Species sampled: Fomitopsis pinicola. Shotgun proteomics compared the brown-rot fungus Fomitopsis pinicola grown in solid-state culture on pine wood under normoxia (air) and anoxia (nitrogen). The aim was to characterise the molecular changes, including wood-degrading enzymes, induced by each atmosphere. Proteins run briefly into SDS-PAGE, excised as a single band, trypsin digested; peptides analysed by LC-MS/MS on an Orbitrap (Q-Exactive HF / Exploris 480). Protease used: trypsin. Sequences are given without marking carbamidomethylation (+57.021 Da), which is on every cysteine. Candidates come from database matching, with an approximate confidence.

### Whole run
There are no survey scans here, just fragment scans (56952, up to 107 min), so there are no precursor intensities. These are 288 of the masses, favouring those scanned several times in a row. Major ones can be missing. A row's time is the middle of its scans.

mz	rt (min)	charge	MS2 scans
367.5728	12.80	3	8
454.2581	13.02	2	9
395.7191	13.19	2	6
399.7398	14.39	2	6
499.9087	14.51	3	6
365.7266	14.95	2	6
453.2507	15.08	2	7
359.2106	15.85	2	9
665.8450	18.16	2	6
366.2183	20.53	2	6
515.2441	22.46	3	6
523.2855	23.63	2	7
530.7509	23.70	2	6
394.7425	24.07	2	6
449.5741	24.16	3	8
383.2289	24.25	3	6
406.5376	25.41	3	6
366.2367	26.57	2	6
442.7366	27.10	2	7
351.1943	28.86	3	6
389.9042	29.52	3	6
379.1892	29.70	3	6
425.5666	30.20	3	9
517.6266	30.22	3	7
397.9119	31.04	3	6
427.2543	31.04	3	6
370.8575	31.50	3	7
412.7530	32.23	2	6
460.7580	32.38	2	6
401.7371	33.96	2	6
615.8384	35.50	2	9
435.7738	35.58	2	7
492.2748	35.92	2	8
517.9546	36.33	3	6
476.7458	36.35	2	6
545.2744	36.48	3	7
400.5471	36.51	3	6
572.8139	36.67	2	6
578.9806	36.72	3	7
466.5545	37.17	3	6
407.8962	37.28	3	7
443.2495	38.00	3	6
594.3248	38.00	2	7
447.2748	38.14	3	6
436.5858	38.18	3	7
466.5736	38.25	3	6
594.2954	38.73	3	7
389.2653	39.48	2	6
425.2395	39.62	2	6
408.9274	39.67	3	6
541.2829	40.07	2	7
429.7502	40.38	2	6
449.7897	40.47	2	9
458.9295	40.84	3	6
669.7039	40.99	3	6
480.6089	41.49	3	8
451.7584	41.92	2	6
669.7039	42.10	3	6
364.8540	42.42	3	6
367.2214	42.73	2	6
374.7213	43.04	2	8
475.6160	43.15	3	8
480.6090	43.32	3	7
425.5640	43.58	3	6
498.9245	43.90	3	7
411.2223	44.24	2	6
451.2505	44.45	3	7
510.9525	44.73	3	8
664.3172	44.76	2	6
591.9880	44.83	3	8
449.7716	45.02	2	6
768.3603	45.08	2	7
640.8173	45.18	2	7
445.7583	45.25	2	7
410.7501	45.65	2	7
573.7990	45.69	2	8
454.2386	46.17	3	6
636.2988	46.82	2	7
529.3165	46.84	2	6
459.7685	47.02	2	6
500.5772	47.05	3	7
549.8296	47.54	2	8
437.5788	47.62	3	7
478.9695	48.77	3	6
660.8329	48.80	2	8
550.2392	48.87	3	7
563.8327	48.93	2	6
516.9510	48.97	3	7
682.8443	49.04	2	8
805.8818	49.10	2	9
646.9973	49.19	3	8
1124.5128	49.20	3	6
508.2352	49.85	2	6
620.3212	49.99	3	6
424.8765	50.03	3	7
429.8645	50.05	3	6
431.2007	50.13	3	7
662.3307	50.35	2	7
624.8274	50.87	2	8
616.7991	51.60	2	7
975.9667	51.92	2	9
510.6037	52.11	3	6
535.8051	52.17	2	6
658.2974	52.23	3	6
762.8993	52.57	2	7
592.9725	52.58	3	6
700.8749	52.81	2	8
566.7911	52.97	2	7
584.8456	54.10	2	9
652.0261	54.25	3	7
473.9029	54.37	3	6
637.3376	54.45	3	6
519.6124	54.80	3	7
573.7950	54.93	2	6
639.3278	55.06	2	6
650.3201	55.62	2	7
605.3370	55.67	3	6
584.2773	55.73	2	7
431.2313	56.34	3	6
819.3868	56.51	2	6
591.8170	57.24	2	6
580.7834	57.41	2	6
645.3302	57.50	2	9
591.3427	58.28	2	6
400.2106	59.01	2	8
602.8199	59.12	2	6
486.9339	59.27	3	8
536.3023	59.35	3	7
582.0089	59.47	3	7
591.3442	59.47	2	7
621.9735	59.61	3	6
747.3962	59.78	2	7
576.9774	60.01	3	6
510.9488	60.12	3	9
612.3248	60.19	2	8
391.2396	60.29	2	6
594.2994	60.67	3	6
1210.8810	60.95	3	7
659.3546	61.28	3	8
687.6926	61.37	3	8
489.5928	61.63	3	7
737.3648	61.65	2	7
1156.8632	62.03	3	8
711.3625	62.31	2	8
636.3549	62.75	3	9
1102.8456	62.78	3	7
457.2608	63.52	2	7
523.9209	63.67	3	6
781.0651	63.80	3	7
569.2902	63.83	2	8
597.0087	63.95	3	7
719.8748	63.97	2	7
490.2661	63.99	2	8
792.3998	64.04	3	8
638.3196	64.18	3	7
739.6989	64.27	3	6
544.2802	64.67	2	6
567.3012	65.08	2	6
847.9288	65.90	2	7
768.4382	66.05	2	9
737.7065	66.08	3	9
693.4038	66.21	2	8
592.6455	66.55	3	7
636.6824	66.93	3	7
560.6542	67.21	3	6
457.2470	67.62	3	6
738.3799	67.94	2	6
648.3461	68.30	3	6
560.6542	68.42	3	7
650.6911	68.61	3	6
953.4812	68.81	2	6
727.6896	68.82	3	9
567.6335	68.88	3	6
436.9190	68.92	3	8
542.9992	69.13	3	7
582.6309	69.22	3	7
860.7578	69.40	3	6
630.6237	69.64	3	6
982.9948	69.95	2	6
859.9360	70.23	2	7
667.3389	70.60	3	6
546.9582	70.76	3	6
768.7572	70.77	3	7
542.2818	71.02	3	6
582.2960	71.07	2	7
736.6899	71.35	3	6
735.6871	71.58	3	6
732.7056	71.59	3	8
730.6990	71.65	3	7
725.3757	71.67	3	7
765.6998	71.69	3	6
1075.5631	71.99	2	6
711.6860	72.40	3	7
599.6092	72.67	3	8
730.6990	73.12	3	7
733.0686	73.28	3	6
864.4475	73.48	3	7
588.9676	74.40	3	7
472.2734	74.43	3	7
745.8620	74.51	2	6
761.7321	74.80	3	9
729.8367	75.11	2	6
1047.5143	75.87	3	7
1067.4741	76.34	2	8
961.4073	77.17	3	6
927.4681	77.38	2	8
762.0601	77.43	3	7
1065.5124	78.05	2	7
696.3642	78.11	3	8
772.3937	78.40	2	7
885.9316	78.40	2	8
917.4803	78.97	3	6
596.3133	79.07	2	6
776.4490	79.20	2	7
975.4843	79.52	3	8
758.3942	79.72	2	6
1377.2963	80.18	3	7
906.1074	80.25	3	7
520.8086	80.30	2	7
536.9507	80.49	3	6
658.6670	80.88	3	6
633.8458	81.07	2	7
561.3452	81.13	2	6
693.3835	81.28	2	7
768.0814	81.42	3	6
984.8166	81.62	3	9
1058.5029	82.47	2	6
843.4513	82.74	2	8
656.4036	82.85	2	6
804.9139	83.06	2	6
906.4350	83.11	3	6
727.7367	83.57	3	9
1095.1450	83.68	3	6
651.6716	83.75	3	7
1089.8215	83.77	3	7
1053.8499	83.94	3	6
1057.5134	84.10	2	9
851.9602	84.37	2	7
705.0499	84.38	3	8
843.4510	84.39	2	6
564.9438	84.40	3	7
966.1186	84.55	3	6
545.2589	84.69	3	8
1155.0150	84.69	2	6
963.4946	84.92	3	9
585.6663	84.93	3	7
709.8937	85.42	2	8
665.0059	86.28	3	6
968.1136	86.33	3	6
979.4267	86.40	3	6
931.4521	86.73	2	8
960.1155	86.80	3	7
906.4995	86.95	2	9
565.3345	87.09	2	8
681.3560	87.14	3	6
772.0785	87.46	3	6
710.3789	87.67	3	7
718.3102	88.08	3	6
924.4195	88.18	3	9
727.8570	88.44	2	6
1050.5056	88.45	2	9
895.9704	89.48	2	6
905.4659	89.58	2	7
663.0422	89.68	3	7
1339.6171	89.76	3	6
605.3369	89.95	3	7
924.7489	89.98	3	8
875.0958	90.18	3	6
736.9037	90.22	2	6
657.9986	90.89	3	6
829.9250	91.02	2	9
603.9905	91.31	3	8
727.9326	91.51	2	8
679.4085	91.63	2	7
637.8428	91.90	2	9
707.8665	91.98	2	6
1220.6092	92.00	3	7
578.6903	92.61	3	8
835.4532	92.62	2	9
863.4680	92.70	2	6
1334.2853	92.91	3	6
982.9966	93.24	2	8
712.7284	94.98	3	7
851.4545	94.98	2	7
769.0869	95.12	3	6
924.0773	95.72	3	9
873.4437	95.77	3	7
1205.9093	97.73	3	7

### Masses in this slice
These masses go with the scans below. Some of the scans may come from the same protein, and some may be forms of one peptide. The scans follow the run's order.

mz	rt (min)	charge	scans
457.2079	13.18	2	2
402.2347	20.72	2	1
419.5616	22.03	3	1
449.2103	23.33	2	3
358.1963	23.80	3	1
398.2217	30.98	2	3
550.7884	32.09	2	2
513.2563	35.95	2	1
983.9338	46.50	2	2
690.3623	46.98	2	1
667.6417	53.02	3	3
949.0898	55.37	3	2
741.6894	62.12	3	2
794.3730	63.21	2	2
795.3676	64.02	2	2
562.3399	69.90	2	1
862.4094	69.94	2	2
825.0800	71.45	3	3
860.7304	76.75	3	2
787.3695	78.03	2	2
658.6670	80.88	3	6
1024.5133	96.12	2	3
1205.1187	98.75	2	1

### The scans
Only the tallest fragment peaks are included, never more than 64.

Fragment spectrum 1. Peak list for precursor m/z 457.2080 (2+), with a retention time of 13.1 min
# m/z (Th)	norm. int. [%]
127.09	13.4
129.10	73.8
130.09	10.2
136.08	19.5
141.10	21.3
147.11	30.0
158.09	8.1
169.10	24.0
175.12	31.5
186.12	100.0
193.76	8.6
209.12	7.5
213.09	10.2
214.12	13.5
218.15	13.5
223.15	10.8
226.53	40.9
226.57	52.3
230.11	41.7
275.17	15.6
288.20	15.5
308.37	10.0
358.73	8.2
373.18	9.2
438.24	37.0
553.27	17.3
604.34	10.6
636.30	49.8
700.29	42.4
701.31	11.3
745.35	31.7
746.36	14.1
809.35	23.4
Assigned peaks: 147.11 = y1 +K, 218.15 = y2 +A, 275.17 = y3 +G, 438.24 = y4 +Y, 553.27 = y5 +D, 700.29 = y6 +M(ox), 214.12 = b2 +NV, 129.10 = y1-H2O, 130.09 = y1-NH3, 636.30 = y6-CH4SO, 186.12 = a2, 136.08 = imm. Y
ID: NVM(ox)DYGAK
Match confidence: 0.99
Other possibilities: none
From: Rhamnogalacturonase A/B/Epimerase-like pectate lyase domain-containing protein (FOMPIDRAFT_68535, S8G7F5, Fomitopsis schrenkii)

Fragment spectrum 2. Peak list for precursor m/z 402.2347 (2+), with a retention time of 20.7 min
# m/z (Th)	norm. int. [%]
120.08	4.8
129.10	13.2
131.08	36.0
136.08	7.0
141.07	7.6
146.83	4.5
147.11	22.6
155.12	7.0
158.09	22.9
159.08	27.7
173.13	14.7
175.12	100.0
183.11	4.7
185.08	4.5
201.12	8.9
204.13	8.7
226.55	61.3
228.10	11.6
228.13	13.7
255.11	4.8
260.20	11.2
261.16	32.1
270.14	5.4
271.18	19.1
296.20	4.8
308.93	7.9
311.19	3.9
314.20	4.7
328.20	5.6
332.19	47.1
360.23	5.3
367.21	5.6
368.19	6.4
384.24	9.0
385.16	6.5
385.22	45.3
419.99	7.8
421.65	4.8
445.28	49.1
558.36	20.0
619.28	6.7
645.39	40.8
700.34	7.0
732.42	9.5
Assigned peaks: 147.11 = y1 +K, 204.13 = y2 +G, 261.16 = y3 +G, 332.19 = y4 +A, 445.28 = y5 +L, 558.36 = y6 +L, 645.39 = y7 +S, 732.42 = y8 +S, 159.08 = b2 +AS, 129.10 = y1-H2O, 271.18 = y6-NH3(2+), 314.20 = y7-H2O(2+), 141.07 = b2-H2O, 228.10 = b3-H2O, 131.08 = a2, 173.13 = int. SL-CO, 183.11 = int. SL-H2O, 201.12 = int. SL
ID: ASSLLAGGK
Match confidence: 0.99
Other possibilities: none
From: Rhamnogalacturonase A/B/Epimerase-like pectate lyase domain-containing protein (FOMPIDRAFT_68535, S8G7F5, Fomitopsis schrenkii)

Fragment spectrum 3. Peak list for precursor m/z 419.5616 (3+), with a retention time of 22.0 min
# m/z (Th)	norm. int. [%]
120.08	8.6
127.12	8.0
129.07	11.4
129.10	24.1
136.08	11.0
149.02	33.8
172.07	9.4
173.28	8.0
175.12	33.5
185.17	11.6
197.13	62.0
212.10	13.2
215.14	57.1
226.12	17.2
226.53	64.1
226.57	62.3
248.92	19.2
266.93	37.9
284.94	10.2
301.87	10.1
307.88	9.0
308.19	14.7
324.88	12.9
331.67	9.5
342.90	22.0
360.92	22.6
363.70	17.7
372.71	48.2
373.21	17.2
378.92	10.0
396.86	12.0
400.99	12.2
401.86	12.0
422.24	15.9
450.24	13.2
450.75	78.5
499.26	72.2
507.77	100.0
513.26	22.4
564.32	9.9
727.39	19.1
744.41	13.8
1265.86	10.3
Assigned peaks: 175.12 = y1 +R, 308.19 = y5(2+), 744.41 = y6 +E, 372.71 = y6(2+), 422.24 = y7(2+) +V, 450.75 = y8(2+) +G, 507.77 = y9(2+) +N, 564.32 = y10(2+) +L, 513.26 = b5, 727.39 = y6-NH3, 363.70 = y6-H2O(2+), 499.26 = y9-NH3(2+), 215.14 = a2, 172.07 = int. NG
ID: ELNGVELNGRR
Match confidence: 0.99
Other possibilities: none
From: RRM domain-containing protein (FOMPIDRAFT_1022487, S8EIH4, Fomitopsis schrenkii)

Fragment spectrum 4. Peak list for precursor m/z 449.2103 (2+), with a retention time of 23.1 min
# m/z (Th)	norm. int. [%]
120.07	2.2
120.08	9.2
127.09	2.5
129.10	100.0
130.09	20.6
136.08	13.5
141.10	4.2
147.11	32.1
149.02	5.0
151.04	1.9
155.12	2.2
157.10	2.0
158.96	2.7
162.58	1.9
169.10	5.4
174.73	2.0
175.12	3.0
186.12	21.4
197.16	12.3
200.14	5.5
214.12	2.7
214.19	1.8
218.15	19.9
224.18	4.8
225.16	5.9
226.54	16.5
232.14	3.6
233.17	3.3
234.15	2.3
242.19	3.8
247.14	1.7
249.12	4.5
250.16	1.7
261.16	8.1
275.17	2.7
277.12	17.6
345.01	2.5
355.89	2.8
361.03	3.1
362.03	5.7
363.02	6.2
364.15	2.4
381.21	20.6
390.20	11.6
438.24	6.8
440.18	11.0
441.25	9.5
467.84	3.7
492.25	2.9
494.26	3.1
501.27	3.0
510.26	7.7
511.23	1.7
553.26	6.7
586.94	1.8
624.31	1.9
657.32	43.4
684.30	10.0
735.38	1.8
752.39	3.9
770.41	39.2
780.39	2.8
Against scan 1, the neutral mass is about 16.00 Da lighter. The peaks in common include scan 1's b2, y1, y2, y3, y4 and y5. Shifted by that mass: that scan's y6 to 684.30.
Assigned peaks: 147.11 = y1 +K, 218.15 = y2 +A, 275.17 = y3 +G, 438.24 = y4 +Y, 553.26 = y5 +D, 684.30 = y6 +M, 214.12 = b2 +NV, 129.10 = y1-H2O, 130.09 = y1-NH3, 200.14 = y2-H2O, 186.12 = a2, 136.08 = imm. Y
ID: NVMDYGAK
Match confidence: 0.99
Other possibilities: none
From: Rhamnogalacturonase A/B/Epimerase-like pectate lyase domain-containing protein (FOMPIDRAFT_68535, S8G7F5, Fomitopsis schrenkii)

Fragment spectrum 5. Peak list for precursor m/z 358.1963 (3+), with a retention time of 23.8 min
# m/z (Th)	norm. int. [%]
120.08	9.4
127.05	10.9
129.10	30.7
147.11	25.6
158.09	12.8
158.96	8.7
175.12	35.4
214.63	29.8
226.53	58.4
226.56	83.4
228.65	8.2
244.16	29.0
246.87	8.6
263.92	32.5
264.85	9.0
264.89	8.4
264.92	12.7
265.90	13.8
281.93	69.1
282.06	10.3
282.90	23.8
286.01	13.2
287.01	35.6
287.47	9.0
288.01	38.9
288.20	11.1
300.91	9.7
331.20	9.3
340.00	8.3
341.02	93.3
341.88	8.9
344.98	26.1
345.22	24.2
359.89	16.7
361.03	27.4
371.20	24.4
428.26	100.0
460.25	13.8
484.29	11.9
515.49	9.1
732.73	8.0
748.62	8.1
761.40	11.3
Assigned peaks: 175.12 = y1 +R, 288.20 = y2 +L, 345.22 = y3 +G, 460.25 = y4 +D, 371.20 = b3 +VRD, 484.29 = b4 +L, 158.09 = y1-NH3, 120.08 = b2-NH3(2+)
ID: VRDLEDGLR
Match confidence: 0.90
Other possibilities: none
From: Zn(2)-C6 fungal-type domain-containing protein (FOMPIDRAFT_1030155, S8ECK2, Fomitopsis schrenkii)

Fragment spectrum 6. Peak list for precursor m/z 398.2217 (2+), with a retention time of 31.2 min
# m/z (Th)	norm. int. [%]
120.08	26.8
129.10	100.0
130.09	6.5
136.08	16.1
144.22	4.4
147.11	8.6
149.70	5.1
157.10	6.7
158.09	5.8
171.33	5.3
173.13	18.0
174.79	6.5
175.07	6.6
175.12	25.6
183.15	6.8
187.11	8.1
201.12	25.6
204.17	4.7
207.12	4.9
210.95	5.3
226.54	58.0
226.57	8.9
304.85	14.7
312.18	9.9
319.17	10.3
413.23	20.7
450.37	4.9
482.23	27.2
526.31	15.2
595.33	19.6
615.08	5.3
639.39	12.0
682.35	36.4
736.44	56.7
Assigned peaks: 175.12 = y1 +R, 319.17 = y3 +SG, 482.23 = y4 +Y, 595.33 = y5 +L, 682.35 = y6 +S, 201.12 = b2 +LS, 158.09 = y1-NH3, 173.13 = a2, 136.08 = imm. Y
ID: LSLYSGR
Match confidence: 0.98
Other possibilities: none
From: Rhamnogalacturonase A/B/Epimerase-like pectate lyase domain-containing protein (FOMPIDRAFT_68535, S8G7F5, Fomitopsis schrenkii)
Likely co-fragmented peptide: VDLKPLITHR/3 at m/z 397.91, with 312.18 = y2, 413.23 = y3, 526.31 = y4, 639.39 = y5, 736.44 = y6

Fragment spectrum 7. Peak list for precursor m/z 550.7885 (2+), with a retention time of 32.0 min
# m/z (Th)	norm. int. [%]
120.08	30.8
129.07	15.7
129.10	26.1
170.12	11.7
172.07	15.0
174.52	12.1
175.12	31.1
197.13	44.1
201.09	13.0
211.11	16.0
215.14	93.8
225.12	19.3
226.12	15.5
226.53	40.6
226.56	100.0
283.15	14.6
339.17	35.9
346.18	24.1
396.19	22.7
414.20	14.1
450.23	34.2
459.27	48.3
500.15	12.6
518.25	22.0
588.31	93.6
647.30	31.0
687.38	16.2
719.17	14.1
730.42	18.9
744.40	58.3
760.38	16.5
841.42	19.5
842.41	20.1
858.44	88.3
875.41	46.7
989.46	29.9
Assigned peaks: 175.12 = y1 +R, 346.18 = y3 +NG, 459.27 = y4 +L, 588.31 = y5 +E, 687.38 = y6 +V, 744.40 = y7 +G, 858.44 = y8 +N, 414.20 = b4, 841.42 = y8-NH3, 225.12 = b2-H2O, 339.17 = b3-H2O, 396.19 = b4-H2O, 215.14 = a2, 172.07 = int. NG
ID: ELNGVELNGR
Match confidence: 0.99
Other possibilities: none
From: RRM domain-containing protein (FOMPIDRAFT_1022487, S8EIH4, Fomitopsis schrenkii)
Likely co-fragmented peptide: LNDIEDVER/2 at m/z 551.77, with 518.25 = y4, 647.30 = y5, 760.38 = y6, 875.41 = y7, 989.46 = y8

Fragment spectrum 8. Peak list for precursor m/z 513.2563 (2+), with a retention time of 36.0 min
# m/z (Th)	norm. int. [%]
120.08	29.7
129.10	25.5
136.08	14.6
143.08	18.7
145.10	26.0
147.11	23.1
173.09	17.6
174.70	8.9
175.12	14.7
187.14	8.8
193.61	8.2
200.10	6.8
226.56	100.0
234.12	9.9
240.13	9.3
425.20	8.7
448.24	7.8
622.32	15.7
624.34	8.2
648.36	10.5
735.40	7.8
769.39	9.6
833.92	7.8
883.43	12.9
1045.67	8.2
Assigned peaks: 147.11 = y1 +K, 622.32 = y5, 769.39 = y6 +F, 883.43 = y7 +N, 143.08 = b2 +AA, 129.10 = y1-H2O, 120.08 = imm. F
ID: AANFFQAEK
Match confidence: 0.99
Other possibilities: none
From: Zn(2)-C6 fungal-type domain-containing protein (FOMPIDRAFT_1030155, S8ECK2, Fomitopsis schrenkii)

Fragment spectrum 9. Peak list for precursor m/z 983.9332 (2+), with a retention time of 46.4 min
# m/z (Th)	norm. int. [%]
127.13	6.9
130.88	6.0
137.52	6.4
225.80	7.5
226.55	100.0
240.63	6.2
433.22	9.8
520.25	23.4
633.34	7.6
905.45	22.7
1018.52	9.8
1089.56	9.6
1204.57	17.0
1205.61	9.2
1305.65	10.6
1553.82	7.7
Assigned peaks: 433.22 = y4, 520.25 = y5 +S, 633.34 = y6 +I, 905.45 = y9 +NSA, 1018.52 = y10 +I, 1089.56 = y11 +A, 1204.57 = y12 +D, 1305.65 = y13 +T
ID: GDGTTDDTDAINSAISSGNR
Match confidence: 0.90
Other possibilities: none
From: Rhamnogalacturonase A/B/Epimerase-like pectate lyase domain-containing protein (FOMPIDRAFT_68535, S8G7F5, Fomitopsis schrenkii)

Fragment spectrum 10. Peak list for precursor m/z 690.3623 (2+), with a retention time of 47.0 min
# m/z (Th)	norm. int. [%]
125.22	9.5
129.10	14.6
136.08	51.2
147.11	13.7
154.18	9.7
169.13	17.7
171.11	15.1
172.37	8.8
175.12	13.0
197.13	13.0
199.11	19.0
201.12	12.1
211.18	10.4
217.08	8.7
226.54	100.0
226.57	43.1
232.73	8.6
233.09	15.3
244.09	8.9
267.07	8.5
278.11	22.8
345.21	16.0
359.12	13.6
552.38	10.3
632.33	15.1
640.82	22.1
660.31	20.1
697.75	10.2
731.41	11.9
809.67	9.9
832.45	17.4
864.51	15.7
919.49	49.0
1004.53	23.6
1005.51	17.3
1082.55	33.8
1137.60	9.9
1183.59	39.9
Assigned peaks: 175.12 = y1 +R, 632.33 = y5, 731.41 = y6 +V, 832.45 = y7 +T, 919.49 = y8 +S, 1082.55 = y9 +Y, 1183.59 = y10 +T, 640.82 = y11(2+) +P, 197.13 = b2 +VP, 169.13 = a2, 136.08 = imm. Y
ID: VPTYSTVTQLDR
Match confidence: 0.99
Other possibilities: none
From: Zn(2)-C6 fungal-type domain-containing protein (FOMPIDRAFT_1030155, S8ECK2, Fomitopsis schrenkii)

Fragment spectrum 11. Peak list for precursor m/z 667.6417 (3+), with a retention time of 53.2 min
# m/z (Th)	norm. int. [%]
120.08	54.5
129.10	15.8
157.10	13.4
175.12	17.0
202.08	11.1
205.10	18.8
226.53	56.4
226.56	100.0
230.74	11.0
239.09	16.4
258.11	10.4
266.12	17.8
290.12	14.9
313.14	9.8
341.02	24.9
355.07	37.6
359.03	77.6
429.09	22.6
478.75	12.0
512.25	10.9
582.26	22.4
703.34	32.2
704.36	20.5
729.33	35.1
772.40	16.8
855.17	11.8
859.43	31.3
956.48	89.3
Assigned peaks: 175.12 = y1 +R, 772.40 = y6, 859.43 = y7 +S, 956.48 = y8 +P, 478.75 = y8(2+), 266.12 = b2 +HQ, 582.26 = b6, 729.33 = b7 +F, 120.08 = imm. F
ID: HQGTSAFNSDPSSYTVFR
Match confidence: 0.90
Other possibilities: none
From: Rhamnogalacturonase A/B/Epimerase-like pectate lyase domain-containing protein (FOMPIDRAFT_68535, S8G7F5, Fomitopsis schrenkii)

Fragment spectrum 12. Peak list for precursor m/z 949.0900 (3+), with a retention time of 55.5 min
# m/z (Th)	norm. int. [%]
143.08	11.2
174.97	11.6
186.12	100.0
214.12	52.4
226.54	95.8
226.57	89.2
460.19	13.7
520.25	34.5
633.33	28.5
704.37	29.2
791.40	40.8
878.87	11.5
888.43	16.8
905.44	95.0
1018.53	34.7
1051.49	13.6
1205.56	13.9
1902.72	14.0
Against scan 9, the neutral mass is about 878.40 Da heavier. Shared peaks include that scan's y5, y6, y9 and y10.
Assigned peaks: 520.25 = y5, 633.33 = y6 +I, 704.37 = y7 +A, 791.40 = y8 +S, 905.44 = y9 +N, 1018.53 = y10 +I, 214.12 = b2 +NV, 460.19 = b4 +MD, 888.43 = y9-NH3, 186.12 = a2
ID: NVMDYGAKGDGTTDDTDAINSAISSGNR
Match confidence: 0.90
Other possibilities: none
From: Rhamnogalacturonase A/B/Epimerase-like pectate lyase domain-containing protein (FOMPIDRAFT_68535, S8G7F5, Fomitopsis schrenkii)

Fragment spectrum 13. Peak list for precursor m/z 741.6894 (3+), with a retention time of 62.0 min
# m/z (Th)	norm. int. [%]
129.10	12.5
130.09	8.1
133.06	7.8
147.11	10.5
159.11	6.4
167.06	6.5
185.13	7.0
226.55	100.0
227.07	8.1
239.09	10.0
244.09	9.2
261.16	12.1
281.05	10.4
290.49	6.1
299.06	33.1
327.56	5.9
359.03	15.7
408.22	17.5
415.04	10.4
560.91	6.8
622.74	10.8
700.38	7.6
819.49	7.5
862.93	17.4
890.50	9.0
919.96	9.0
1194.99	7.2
Assigned peaks: 147.11 = y1 +K, 261.16 = y2 +N, 408.22 = y3 +F, 819.49 = y7, 890.50 = y8 +A, 244.09 = b2 +DQ, 129.10 = y1-H2O, 130.09 = y1-NH3, 227.07 = b2-NH3, 622.74 = b13-H2O(2+)
ID: DQGAKGDGTTDDTAALQAVFNK
Match confidence: 0.90
Other possibilities: none
From: Rhamnogalacturonase A/B/Epimerase-like pectate lyase domain-containing protein (FOMPIDRAFT_68535, S8G7F5, Fomitopsis schrenkii)

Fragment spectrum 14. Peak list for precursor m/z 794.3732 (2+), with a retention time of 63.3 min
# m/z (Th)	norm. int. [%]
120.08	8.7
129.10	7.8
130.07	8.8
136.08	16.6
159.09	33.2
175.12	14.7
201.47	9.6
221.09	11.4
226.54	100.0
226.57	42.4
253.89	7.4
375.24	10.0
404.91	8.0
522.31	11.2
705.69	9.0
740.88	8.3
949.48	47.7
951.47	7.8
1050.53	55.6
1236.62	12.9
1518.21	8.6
Assigned peaks: 175.12 = y1 +R, 375.24 = y3 +TV, 522.31 = y4 +F, 949.48 = y8, 1050.53 = y9 +T, 1236.62 = y10 +W, 221.09 = b2 +YG, 120.08 = imm. F, 136.08 = imm. Y, 159.09 = imm. W
ID: YGMWTGNQQFTVR
Match confidence: 0.99
Other possibilities: none
From: Rhamnogalacturonase A/B/Epimerase-like pectate lyase domain-containing protein (FOMPIDRAFT_68535, S8G7F5, Fomitopsis schrenkii)

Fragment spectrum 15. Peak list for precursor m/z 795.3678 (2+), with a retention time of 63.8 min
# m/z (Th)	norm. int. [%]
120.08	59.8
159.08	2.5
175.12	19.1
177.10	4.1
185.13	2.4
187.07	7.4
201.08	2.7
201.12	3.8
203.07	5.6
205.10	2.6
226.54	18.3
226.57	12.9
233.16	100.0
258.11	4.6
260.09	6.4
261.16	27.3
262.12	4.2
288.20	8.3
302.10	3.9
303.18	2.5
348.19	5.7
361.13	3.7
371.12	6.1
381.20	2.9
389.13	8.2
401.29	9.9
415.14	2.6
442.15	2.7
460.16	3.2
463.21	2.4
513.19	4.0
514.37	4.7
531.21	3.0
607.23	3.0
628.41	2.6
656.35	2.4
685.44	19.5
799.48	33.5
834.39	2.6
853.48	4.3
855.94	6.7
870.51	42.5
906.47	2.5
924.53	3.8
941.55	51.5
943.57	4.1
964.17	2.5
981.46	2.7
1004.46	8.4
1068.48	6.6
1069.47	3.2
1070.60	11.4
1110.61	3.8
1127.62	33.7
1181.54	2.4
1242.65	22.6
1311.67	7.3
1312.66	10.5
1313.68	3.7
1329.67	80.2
Assigned peaks: 175.12 = y1 +R, 303.18 = y3 +AG, 834.39 = y8, 1068.48 = y10 +SM(ox), 1181.54 = y11 +I, 205.10 = b2 +GF, 262.12 = b3 +G, 1004.46 = y10-CH4SO, 177.10 = a2, 120.08 = imm. F
ID: GFGFISM(ox)STVDEAGR
Match confidence: 0.90
Other possibilities: none
From: RRM domain-containing protein (FOMPIDRAFT_1022487, S8EIH4, Fomitopsis schrenkii)
Likely co-fragmented peptide: FISDGEAANGNILLR/2 at m/z 795.42, with 261.16 = b2, 288.20 = y2, 348.19 = b3, 401.29 = y3, 514.37 = y4, 628.41 = y5, 685.44 = y6, 799.48 = y7, 870.51 = y8, 941.55 = y9, 1070.60 = y10, 1127.62 = y11, 1242.65 = y12, 1329.67 = y13

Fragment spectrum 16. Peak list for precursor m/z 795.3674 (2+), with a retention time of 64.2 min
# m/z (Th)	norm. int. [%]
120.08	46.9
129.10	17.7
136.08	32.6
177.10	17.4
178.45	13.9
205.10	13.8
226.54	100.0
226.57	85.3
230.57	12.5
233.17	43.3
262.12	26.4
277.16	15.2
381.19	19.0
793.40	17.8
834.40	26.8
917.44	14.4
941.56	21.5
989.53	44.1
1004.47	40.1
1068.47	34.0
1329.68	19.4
The same precursor as scan 15 and at about the same time. The peaks in common include that scan's b2, b3, y8 and y10.
Assigned peaks: 834.40 = y8, 1068.47 = y10 +SM(ox), 205.10 = b2 +GF, 262.12 = b3 +G, 917.44 = y9-CH4SO, 1004.47 = y10-CH4SO, 177.10 = a2, 120.08 = imm. F
ID: GFGFISM(ox)STVDEAGR
Match confidence: 0.90
Other possibilities: none
From: RRM domain-containing protein (FOMPIDRAFT_1022487, S8EIH4, Fomitopsis schrenkii)

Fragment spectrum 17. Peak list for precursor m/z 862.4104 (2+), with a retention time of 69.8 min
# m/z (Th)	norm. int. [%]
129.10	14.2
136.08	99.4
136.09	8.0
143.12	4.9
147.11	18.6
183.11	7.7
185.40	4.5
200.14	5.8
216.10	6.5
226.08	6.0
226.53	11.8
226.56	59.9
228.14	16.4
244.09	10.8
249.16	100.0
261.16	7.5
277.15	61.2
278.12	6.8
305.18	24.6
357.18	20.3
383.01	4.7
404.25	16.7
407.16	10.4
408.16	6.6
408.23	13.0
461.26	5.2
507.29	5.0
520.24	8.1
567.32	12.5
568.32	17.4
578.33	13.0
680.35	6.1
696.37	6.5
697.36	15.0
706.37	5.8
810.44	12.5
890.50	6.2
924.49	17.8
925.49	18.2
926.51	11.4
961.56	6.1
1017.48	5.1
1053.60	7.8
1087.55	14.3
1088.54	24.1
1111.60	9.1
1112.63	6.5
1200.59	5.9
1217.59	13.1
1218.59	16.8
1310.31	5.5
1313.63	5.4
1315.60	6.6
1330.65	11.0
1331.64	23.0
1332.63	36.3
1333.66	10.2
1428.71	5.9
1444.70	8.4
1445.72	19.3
Relative to scan 13, the neutral mass is about 499.24 Da lighter. Recurring here: that scan's y1, y2, y3 and y8.
Assigned peaks: 147.11 = y1 +K, 261.16 = y2 +N, 408.23 = y3 +F, 507.29 = y4 +V, 578.33 = y5 +A, 890.50 = y8 +ALQ, 961.56 = y9 +A, 697.36 = y13(2+), 129.10 = y1-H2O
ID: GDGTTDDTAALQAVFNK
Match confidence: 0.90
Other possibilities: none
From: Rhamnogalacturonase A/B/Epimerase-like pectate lyase domain-containing protein (FOMPIDRAFT_68535, S8G7F5, Fomitopsis schrenkii)

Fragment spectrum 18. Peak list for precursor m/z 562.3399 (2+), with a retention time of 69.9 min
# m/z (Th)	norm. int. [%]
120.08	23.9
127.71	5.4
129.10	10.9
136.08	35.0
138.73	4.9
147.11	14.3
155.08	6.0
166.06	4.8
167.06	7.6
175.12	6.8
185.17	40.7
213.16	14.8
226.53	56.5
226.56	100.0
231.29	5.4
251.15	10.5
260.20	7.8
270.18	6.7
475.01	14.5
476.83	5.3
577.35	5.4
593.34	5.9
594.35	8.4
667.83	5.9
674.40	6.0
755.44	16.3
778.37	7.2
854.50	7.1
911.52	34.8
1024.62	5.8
Assigned peaks: no ion series assigned
ID: unassigned

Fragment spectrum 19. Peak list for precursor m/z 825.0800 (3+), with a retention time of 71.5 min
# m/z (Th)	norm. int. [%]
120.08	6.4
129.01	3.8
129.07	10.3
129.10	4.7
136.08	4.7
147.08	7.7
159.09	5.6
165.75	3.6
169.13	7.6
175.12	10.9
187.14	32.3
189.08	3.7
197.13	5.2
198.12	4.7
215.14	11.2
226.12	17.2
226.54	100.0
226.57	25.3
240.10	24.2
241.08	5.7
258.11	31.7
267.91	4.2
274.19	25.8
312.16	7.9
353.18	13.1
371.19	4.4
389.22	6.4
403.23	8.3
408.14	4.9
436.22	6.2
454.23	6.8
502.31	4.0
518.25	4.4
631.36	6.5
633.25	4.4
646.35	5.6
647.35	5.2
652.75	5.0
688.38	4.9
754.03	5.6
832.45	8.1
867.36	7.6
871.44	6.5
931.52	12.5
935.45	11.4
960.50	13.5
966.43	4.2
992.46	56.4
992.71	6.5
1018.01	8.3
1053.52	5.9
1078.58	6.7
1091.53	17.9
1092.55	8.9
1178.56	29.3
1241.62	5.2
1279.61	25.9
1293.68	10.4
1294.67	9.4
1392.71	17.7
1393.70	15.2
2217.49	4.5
Assigned peaks: 403.23 = y4, 518.25 = y5 +D, 646.35 = y6 +K, 832.45 = y8 +SV, 931.52 = y9 +V, 1078.58 = y10 +F, 1293.68 = y12 +SQ, 647.35 = y12(2+), 871.44 = y16(2+), 215.14 = b2 +TI, 129.10 = y1-H2O, 197.13 = b2-H2O, 1091.53 = b19-NH3(2+), 187.14 = a2, 120.08 = imm. F, 136.08 = imm. Y
ID: TIPQYEDYAVSQFVSVKDQGAK
Match confidence: 0.90
Other possibilities: none
From: Rhamnogalacturonase A/B/Epimerase-like pectate lyase domain-containing protein (FOMPIDRAFT_68535, S8G7F5, Fomitopsis schrenkii)

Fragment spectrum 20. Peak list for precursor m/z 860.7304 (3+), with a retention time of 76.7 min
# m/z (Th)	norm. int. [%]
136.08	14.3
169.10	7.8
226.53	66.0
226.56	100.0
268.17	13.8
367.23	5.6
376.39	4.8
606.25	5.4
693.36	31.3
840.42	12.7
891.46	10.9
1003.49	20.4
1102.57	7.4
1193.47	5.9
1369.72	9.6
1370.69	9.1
Assigned peaks: 693.36 = y6, 840.42 = y7 +F, 1003.49 = y8 +Y, 1102.57 = y9 +V, 1369.72 = y12 +PAV, 1193.47 = b12-H2O, 268.17 = int. PAV, 136.08 = imm. Y
ID: CGDGTCASSTLTPAVVYFPQGTYK
Match confidence: 0.60
Other possibilities: other, 0.40
From: Rhamnogalacturonase A/B/Epimerase-like pectate lyase domain-containing protein (FOMPIDRAFT_68535, S8G7F5, Fomitopsis schrenkii), if the peptide is right

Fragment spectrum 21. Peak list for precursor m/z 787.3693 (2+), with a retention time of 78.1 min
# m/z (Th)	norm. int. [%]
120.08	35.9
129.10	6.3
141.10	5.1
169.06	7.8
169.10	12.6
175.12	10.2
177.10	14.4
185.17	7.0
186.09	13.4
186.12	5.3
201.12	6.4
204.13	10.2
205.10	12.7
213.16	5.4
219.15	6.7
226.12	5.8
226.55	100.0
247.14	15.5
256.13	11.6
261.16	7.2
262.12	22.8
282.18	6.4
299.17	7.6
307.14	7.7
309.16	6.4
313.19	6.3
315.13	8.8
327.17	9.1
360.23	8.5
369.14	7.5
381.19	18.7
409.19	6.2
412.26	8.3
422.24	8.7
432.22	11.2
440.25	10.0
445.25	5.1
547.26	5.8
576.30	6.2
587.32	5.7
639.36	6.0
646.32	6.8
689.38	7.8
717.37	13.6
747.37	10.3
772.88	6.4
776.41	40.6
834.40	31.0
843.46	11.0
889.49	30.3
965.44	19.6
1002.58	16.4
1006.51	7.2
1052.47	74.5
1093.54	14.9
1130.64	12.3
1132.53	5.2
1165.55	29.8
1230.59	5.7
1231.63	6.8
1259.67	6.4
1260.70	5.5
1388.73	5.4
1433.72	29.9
Relative to scan 16, the neutral mass is about 16.00 Da lighter. Recurring here: that scan's b2, b3 and y8. Moved by the same mass: that scan's y10 to 1052.47.
Assigned peaks: 175.12 = y1 +R, 432.22 = y4 +EAG, 547.26 = y5 +D, 646.32 = y6 +V, 747.37 = y7 +T, 834.40 = y8 +S, 965.44 = y9 +M, 1052.47 = y10 +S, 1165.55 = y11 +I, 205.10 = b2 +GF, 262.12 = b3 +G, 409.19 = b4 +F, 177.10 = a2, 381.19 = a4, 120.08 = imm. F
ID: GFGFISMSTVDEAGR
Match confidence: 0.99
Other possibilities: none
From: RRM domain-containing protein (FOMPIDRAFT_1022487, S8EIH4, Fomitopsis schrenkii)
Likely co-fragmented peptide: GQEEQLISLMQAAR/2 at m/z 787.40, with 186.09 = b2, 315.13 = b3, 445.25 = y4, 689.38 = y6, 776.41 = y7, 889.49 = y8, 1002.58 = y9, 1130.64 = y10, 1388.73 = y12

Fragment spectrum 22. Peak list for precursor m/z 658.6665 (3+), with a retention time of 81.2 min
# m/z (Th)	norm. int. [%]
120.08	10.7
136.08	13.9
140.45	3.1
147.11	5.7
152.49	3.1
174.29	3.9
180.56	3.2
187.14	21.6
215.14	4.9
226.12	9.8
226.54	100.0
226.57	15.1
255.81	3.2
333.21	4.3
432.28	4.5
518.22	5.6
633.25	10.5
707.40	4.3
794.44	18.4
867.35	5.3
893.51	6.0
Against scan 19, this peptide measures about 499.24 Da lighter. The peaks in common include that scan's b2. Moved by the same mass: scan 19's y6 to 147.11 (y1 here), y8 to 333.21 (y3 here), y9 to 432.28 (y4 here), y12 to 794.44 (y7 here).
Assigned peaks: 147.11 = y1 +K, 333.21 = y3 +SV, 432.28 = y4 +V, 707.40 = y6 +QF, 794.44 = y7 +S, 893.51 = y8 +V, 215.14 = b2 +TI, 187.14 = a2, 518.22 = int. PQYE, 633.25 = int. PQYED, 120.08 = imm. F, 136.08 = imm. Y
ID: TIPQYEDYAVSQFVSVK
Match confidence: 0.90
Other possibilities: none
From: Rhamnogalacturonase A/B/Epimerase-like pectate lyase domain-containing protein (FOMPIDRAFT_68535, S8G7F5, Fomitopsis schrenkii)

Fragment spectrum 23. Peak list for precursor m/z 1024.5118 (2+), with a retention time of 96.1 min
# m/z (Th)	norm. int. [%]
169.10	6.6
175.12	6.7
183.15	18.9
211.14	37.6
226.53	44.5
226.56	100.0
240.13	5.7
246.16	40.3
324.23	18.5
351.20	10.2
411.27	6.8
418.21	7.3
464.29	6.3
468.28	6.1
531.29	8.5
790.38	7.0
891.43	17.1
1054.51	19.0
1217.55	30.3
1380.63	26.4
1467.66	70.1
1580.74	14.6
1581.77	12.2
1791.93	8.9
Assigned peaks: 175.12 = y1 +R, 246.16 = y2 +A, 418.21 = y4 +GD, 531.29 = y5 +I, 790.38 = y7 +QM, 891.43 = y8 +T, 1054.51 = y9 +Y, 1217.55 = y10 +Y, 1380.63 = y11 +Y, 1467.66 = y12 +S, 1580.74 = y13 +I, 468.28 = b5, 169.10 = b2-H2O, 240.13 = b3-H2O, 183.15 = int. PL-CO, 211.14 = int. PL, 324.23 = int. PLI
ID: VSAPLISYYYTQMIGDAR
Match confidence: 0.99
Other possibilities: none
From: Rhamnogalacturonase A/B/Epimerase-like pectate lyase domain-containing protein (FOMPIDRAFT_68535, S8G7F5, Fomitopsis schrenkii)

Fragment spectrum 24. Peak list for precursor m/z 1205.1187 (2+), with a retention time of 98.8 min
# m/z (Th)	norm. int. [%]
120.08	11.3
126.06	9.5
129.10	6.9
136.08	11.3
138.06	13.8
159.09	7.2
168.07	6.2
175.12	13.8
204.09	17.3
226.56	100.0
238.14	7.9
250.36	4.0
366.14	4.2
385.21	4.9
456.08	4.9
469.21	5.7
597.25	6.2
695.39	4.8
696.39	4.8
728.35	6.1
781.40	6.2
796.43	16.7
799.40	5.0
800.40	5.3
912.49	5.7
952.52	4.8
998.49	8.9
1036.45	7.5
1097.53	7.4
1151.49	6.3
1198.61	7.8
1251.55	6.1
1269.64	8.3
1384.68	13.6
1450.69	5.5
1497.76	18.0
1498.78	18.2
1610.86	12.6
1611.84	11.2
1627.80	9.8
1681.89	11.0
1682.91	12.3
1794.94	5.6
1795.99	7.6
Assigned peaks: 175.12 = y1 +R, 695.39 = y5, 796.43 = y6 +T, 998.49 = y8 +SD, 1198.61 = y10 +TV, 1269.64 = y11 +A, 1384.68 = y12 +D, 1497.76 = y13 +I, 1610.86 = y14 +I, 1681.89 = y15 +A, 1794.94 = y16 +L, 728.35 = b8, 799.40 = b9 +A, 912.49 = b10 +I, 1498.78 = b16, 469.21 = b5-H2O, 597.25 = b7-H2O, 120.08 = imm. F, 136.08 = imm. Y
ID: ADQTAGALAIIDATVSDTPIFYR
Match confidence: 0.99
Other possibilities: none
From: Rhamnogalacturonase A/B/Epimerase-like pectate lyase domain-containing protein (FOMPIDRAFT_68535, S8G7F5, Fomitopsis schrenkii)

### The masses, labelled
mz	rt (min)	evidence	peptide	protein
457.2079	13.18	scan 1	NVM(ox)DYGAK	Rhamnogalacturonase A/B/Epimerase-like pectate lyase domain-containing protein (S8G7F5)
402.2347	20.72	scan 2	ASSLLAGGK	Rhamnogalacturonase A/B/Epimerase-like pectate lyase domain-containing protein (S8G7F5)
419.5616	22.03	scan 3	ELNGVELNGRR	RRM domain-containing protein (S8EIH4)
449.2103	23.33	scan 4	NVMDYGAK	Rhamnogalacturonase A/B/Epimerase-like pectate lyase domain-containing protein (S8G7F5)
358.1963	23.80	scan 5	VRDLEDGLR	Zn(2)-C6 fungal-type domain-containing protein (S8ECK2)
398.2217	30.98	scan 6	LSLYSGR	Rhamnogalacturonase A/B/Epimerase-like pectate lyase domain-containing protein (S8G7F5)
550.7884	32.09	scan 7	ELNGVELNGR	RRM domain-containing protein (S8EIH4)
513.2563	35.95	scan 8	AANFFQAEK	Zn(2)-C6 fungal-type domain-containing protein (S8ECK2)
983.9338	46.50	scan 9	GDGTTDDTDAINSAISSGNR	Rhamnogalacturonase A/B/Epimerase-like pectate lyase domain-containing protein (S8G7F5)
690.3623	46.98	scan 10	VPTYSTVTQLDR	Zn(2)-C6 fungal-type domain-containing protein (S8ECK2)
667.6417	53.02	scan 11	HQGTSAFNSDPSSYTVFR	Rhamnogalacturonase A/B/Epimerase-like pectate lyase domain-containing protein (S8G7F5)
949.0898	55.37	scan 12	NVMDYGAKGDGTTDDTDAINSAISSGNR	Rhamnogalacturonase A/B/Epimerase-like pectate lyase domain-containing protein (S8G7F5)
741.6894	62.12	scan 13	DQGAKGDGTTDDTAALQAVFNK	Rhamnogalacturonase A/B/Epimerase-like pectate lyase domain-containing protein (S8G7F5)
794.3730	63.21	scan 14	YGMWTGNQQFTVR	Rhamnogalacturonase A/B/Epimerase-like pectate lyase domain-containing protein (S8G7F5)
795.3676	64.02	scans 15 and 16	GFGFISM(ox)STVDEAGR	RRM domain-containing protein (S8EIH4)
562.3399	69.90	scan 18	not assigned	-
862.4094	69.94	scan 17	GDGTTDDTAALQAVFNK	Rhamnogalacturonase A/B/Epimerase-like pectate lyase domain-containing protein (S8G7F5)
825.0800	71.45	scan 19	TIPQYEDYAVSQFVSVKDQGAK	Rhamnogalacturonase A/B/Epimerase-like pectate lyase domain-containing protein (S8G7F5)
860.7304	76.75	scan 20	CGDGTCASSTLTPAVVYFPQGTYK (uncertain)	Rhamnogalacturonase A/B/Epimerase-like pectate lyase domain-containing protein (S8G7F5), if the peptide is right
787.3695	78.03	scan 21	GFGFISMSTVDEAGR	RRM domain-containing protein (S8EIH4)
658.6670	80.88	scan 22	TIPQYEDYAVSQFVSVK	Rhamnogalacturonase A/B/Epimerase-like pectate lyase domain-containing protein (S8G7F5)
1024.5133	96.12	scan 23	VSAPLISYYYTQMIGDAR	Rhamnogalacturonase A/B/Epimerase-like pectate lyase domain-containing protein (S8G7F5)
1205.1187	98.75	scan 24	ADQTAGALAIIDATVSDTPIFYR	Rhamnogalacturonase A/B/Epimerase-like pectate lyase domain-containing protein (S8G7F5)

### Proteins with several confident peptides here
- Scans 1, 2, 4, 6, 9, 11, 12, 13, 14, 17, 19, 22, 23 and 24: 13 peptides of Rhamnogalacturonase A/B/Epimerase-like pectate lyase domain-containing protein (FOMPIDRAFT_68535, S8G7F5, Fomitopsis schrenkii). These scans cover residues 6-51, 76-93, 202-214, 257-279, 350-358, 363-401 and 565-571 of its 740 residues. Scan 20 may belong here too.
- Scans 3, 7, 15, 16 and 21: 3 peptides of RRM domain-containing protein (FOMPIDRAFT_1022487, S8EIH4, Fomitopsis schrenkii). These scans cover residues 117-131 and 135-145 of its 273 residues.
- Scans 5, 8 and 10: 3 peptides of Zn(2)-C6 fungal-type domain-containing protein (FOMPIDRAFT_1030155, S8ECK2, Fomitopsis schrenkii). These scans cover residues 100-108, 466-477 and 624-632 of its 862 residues.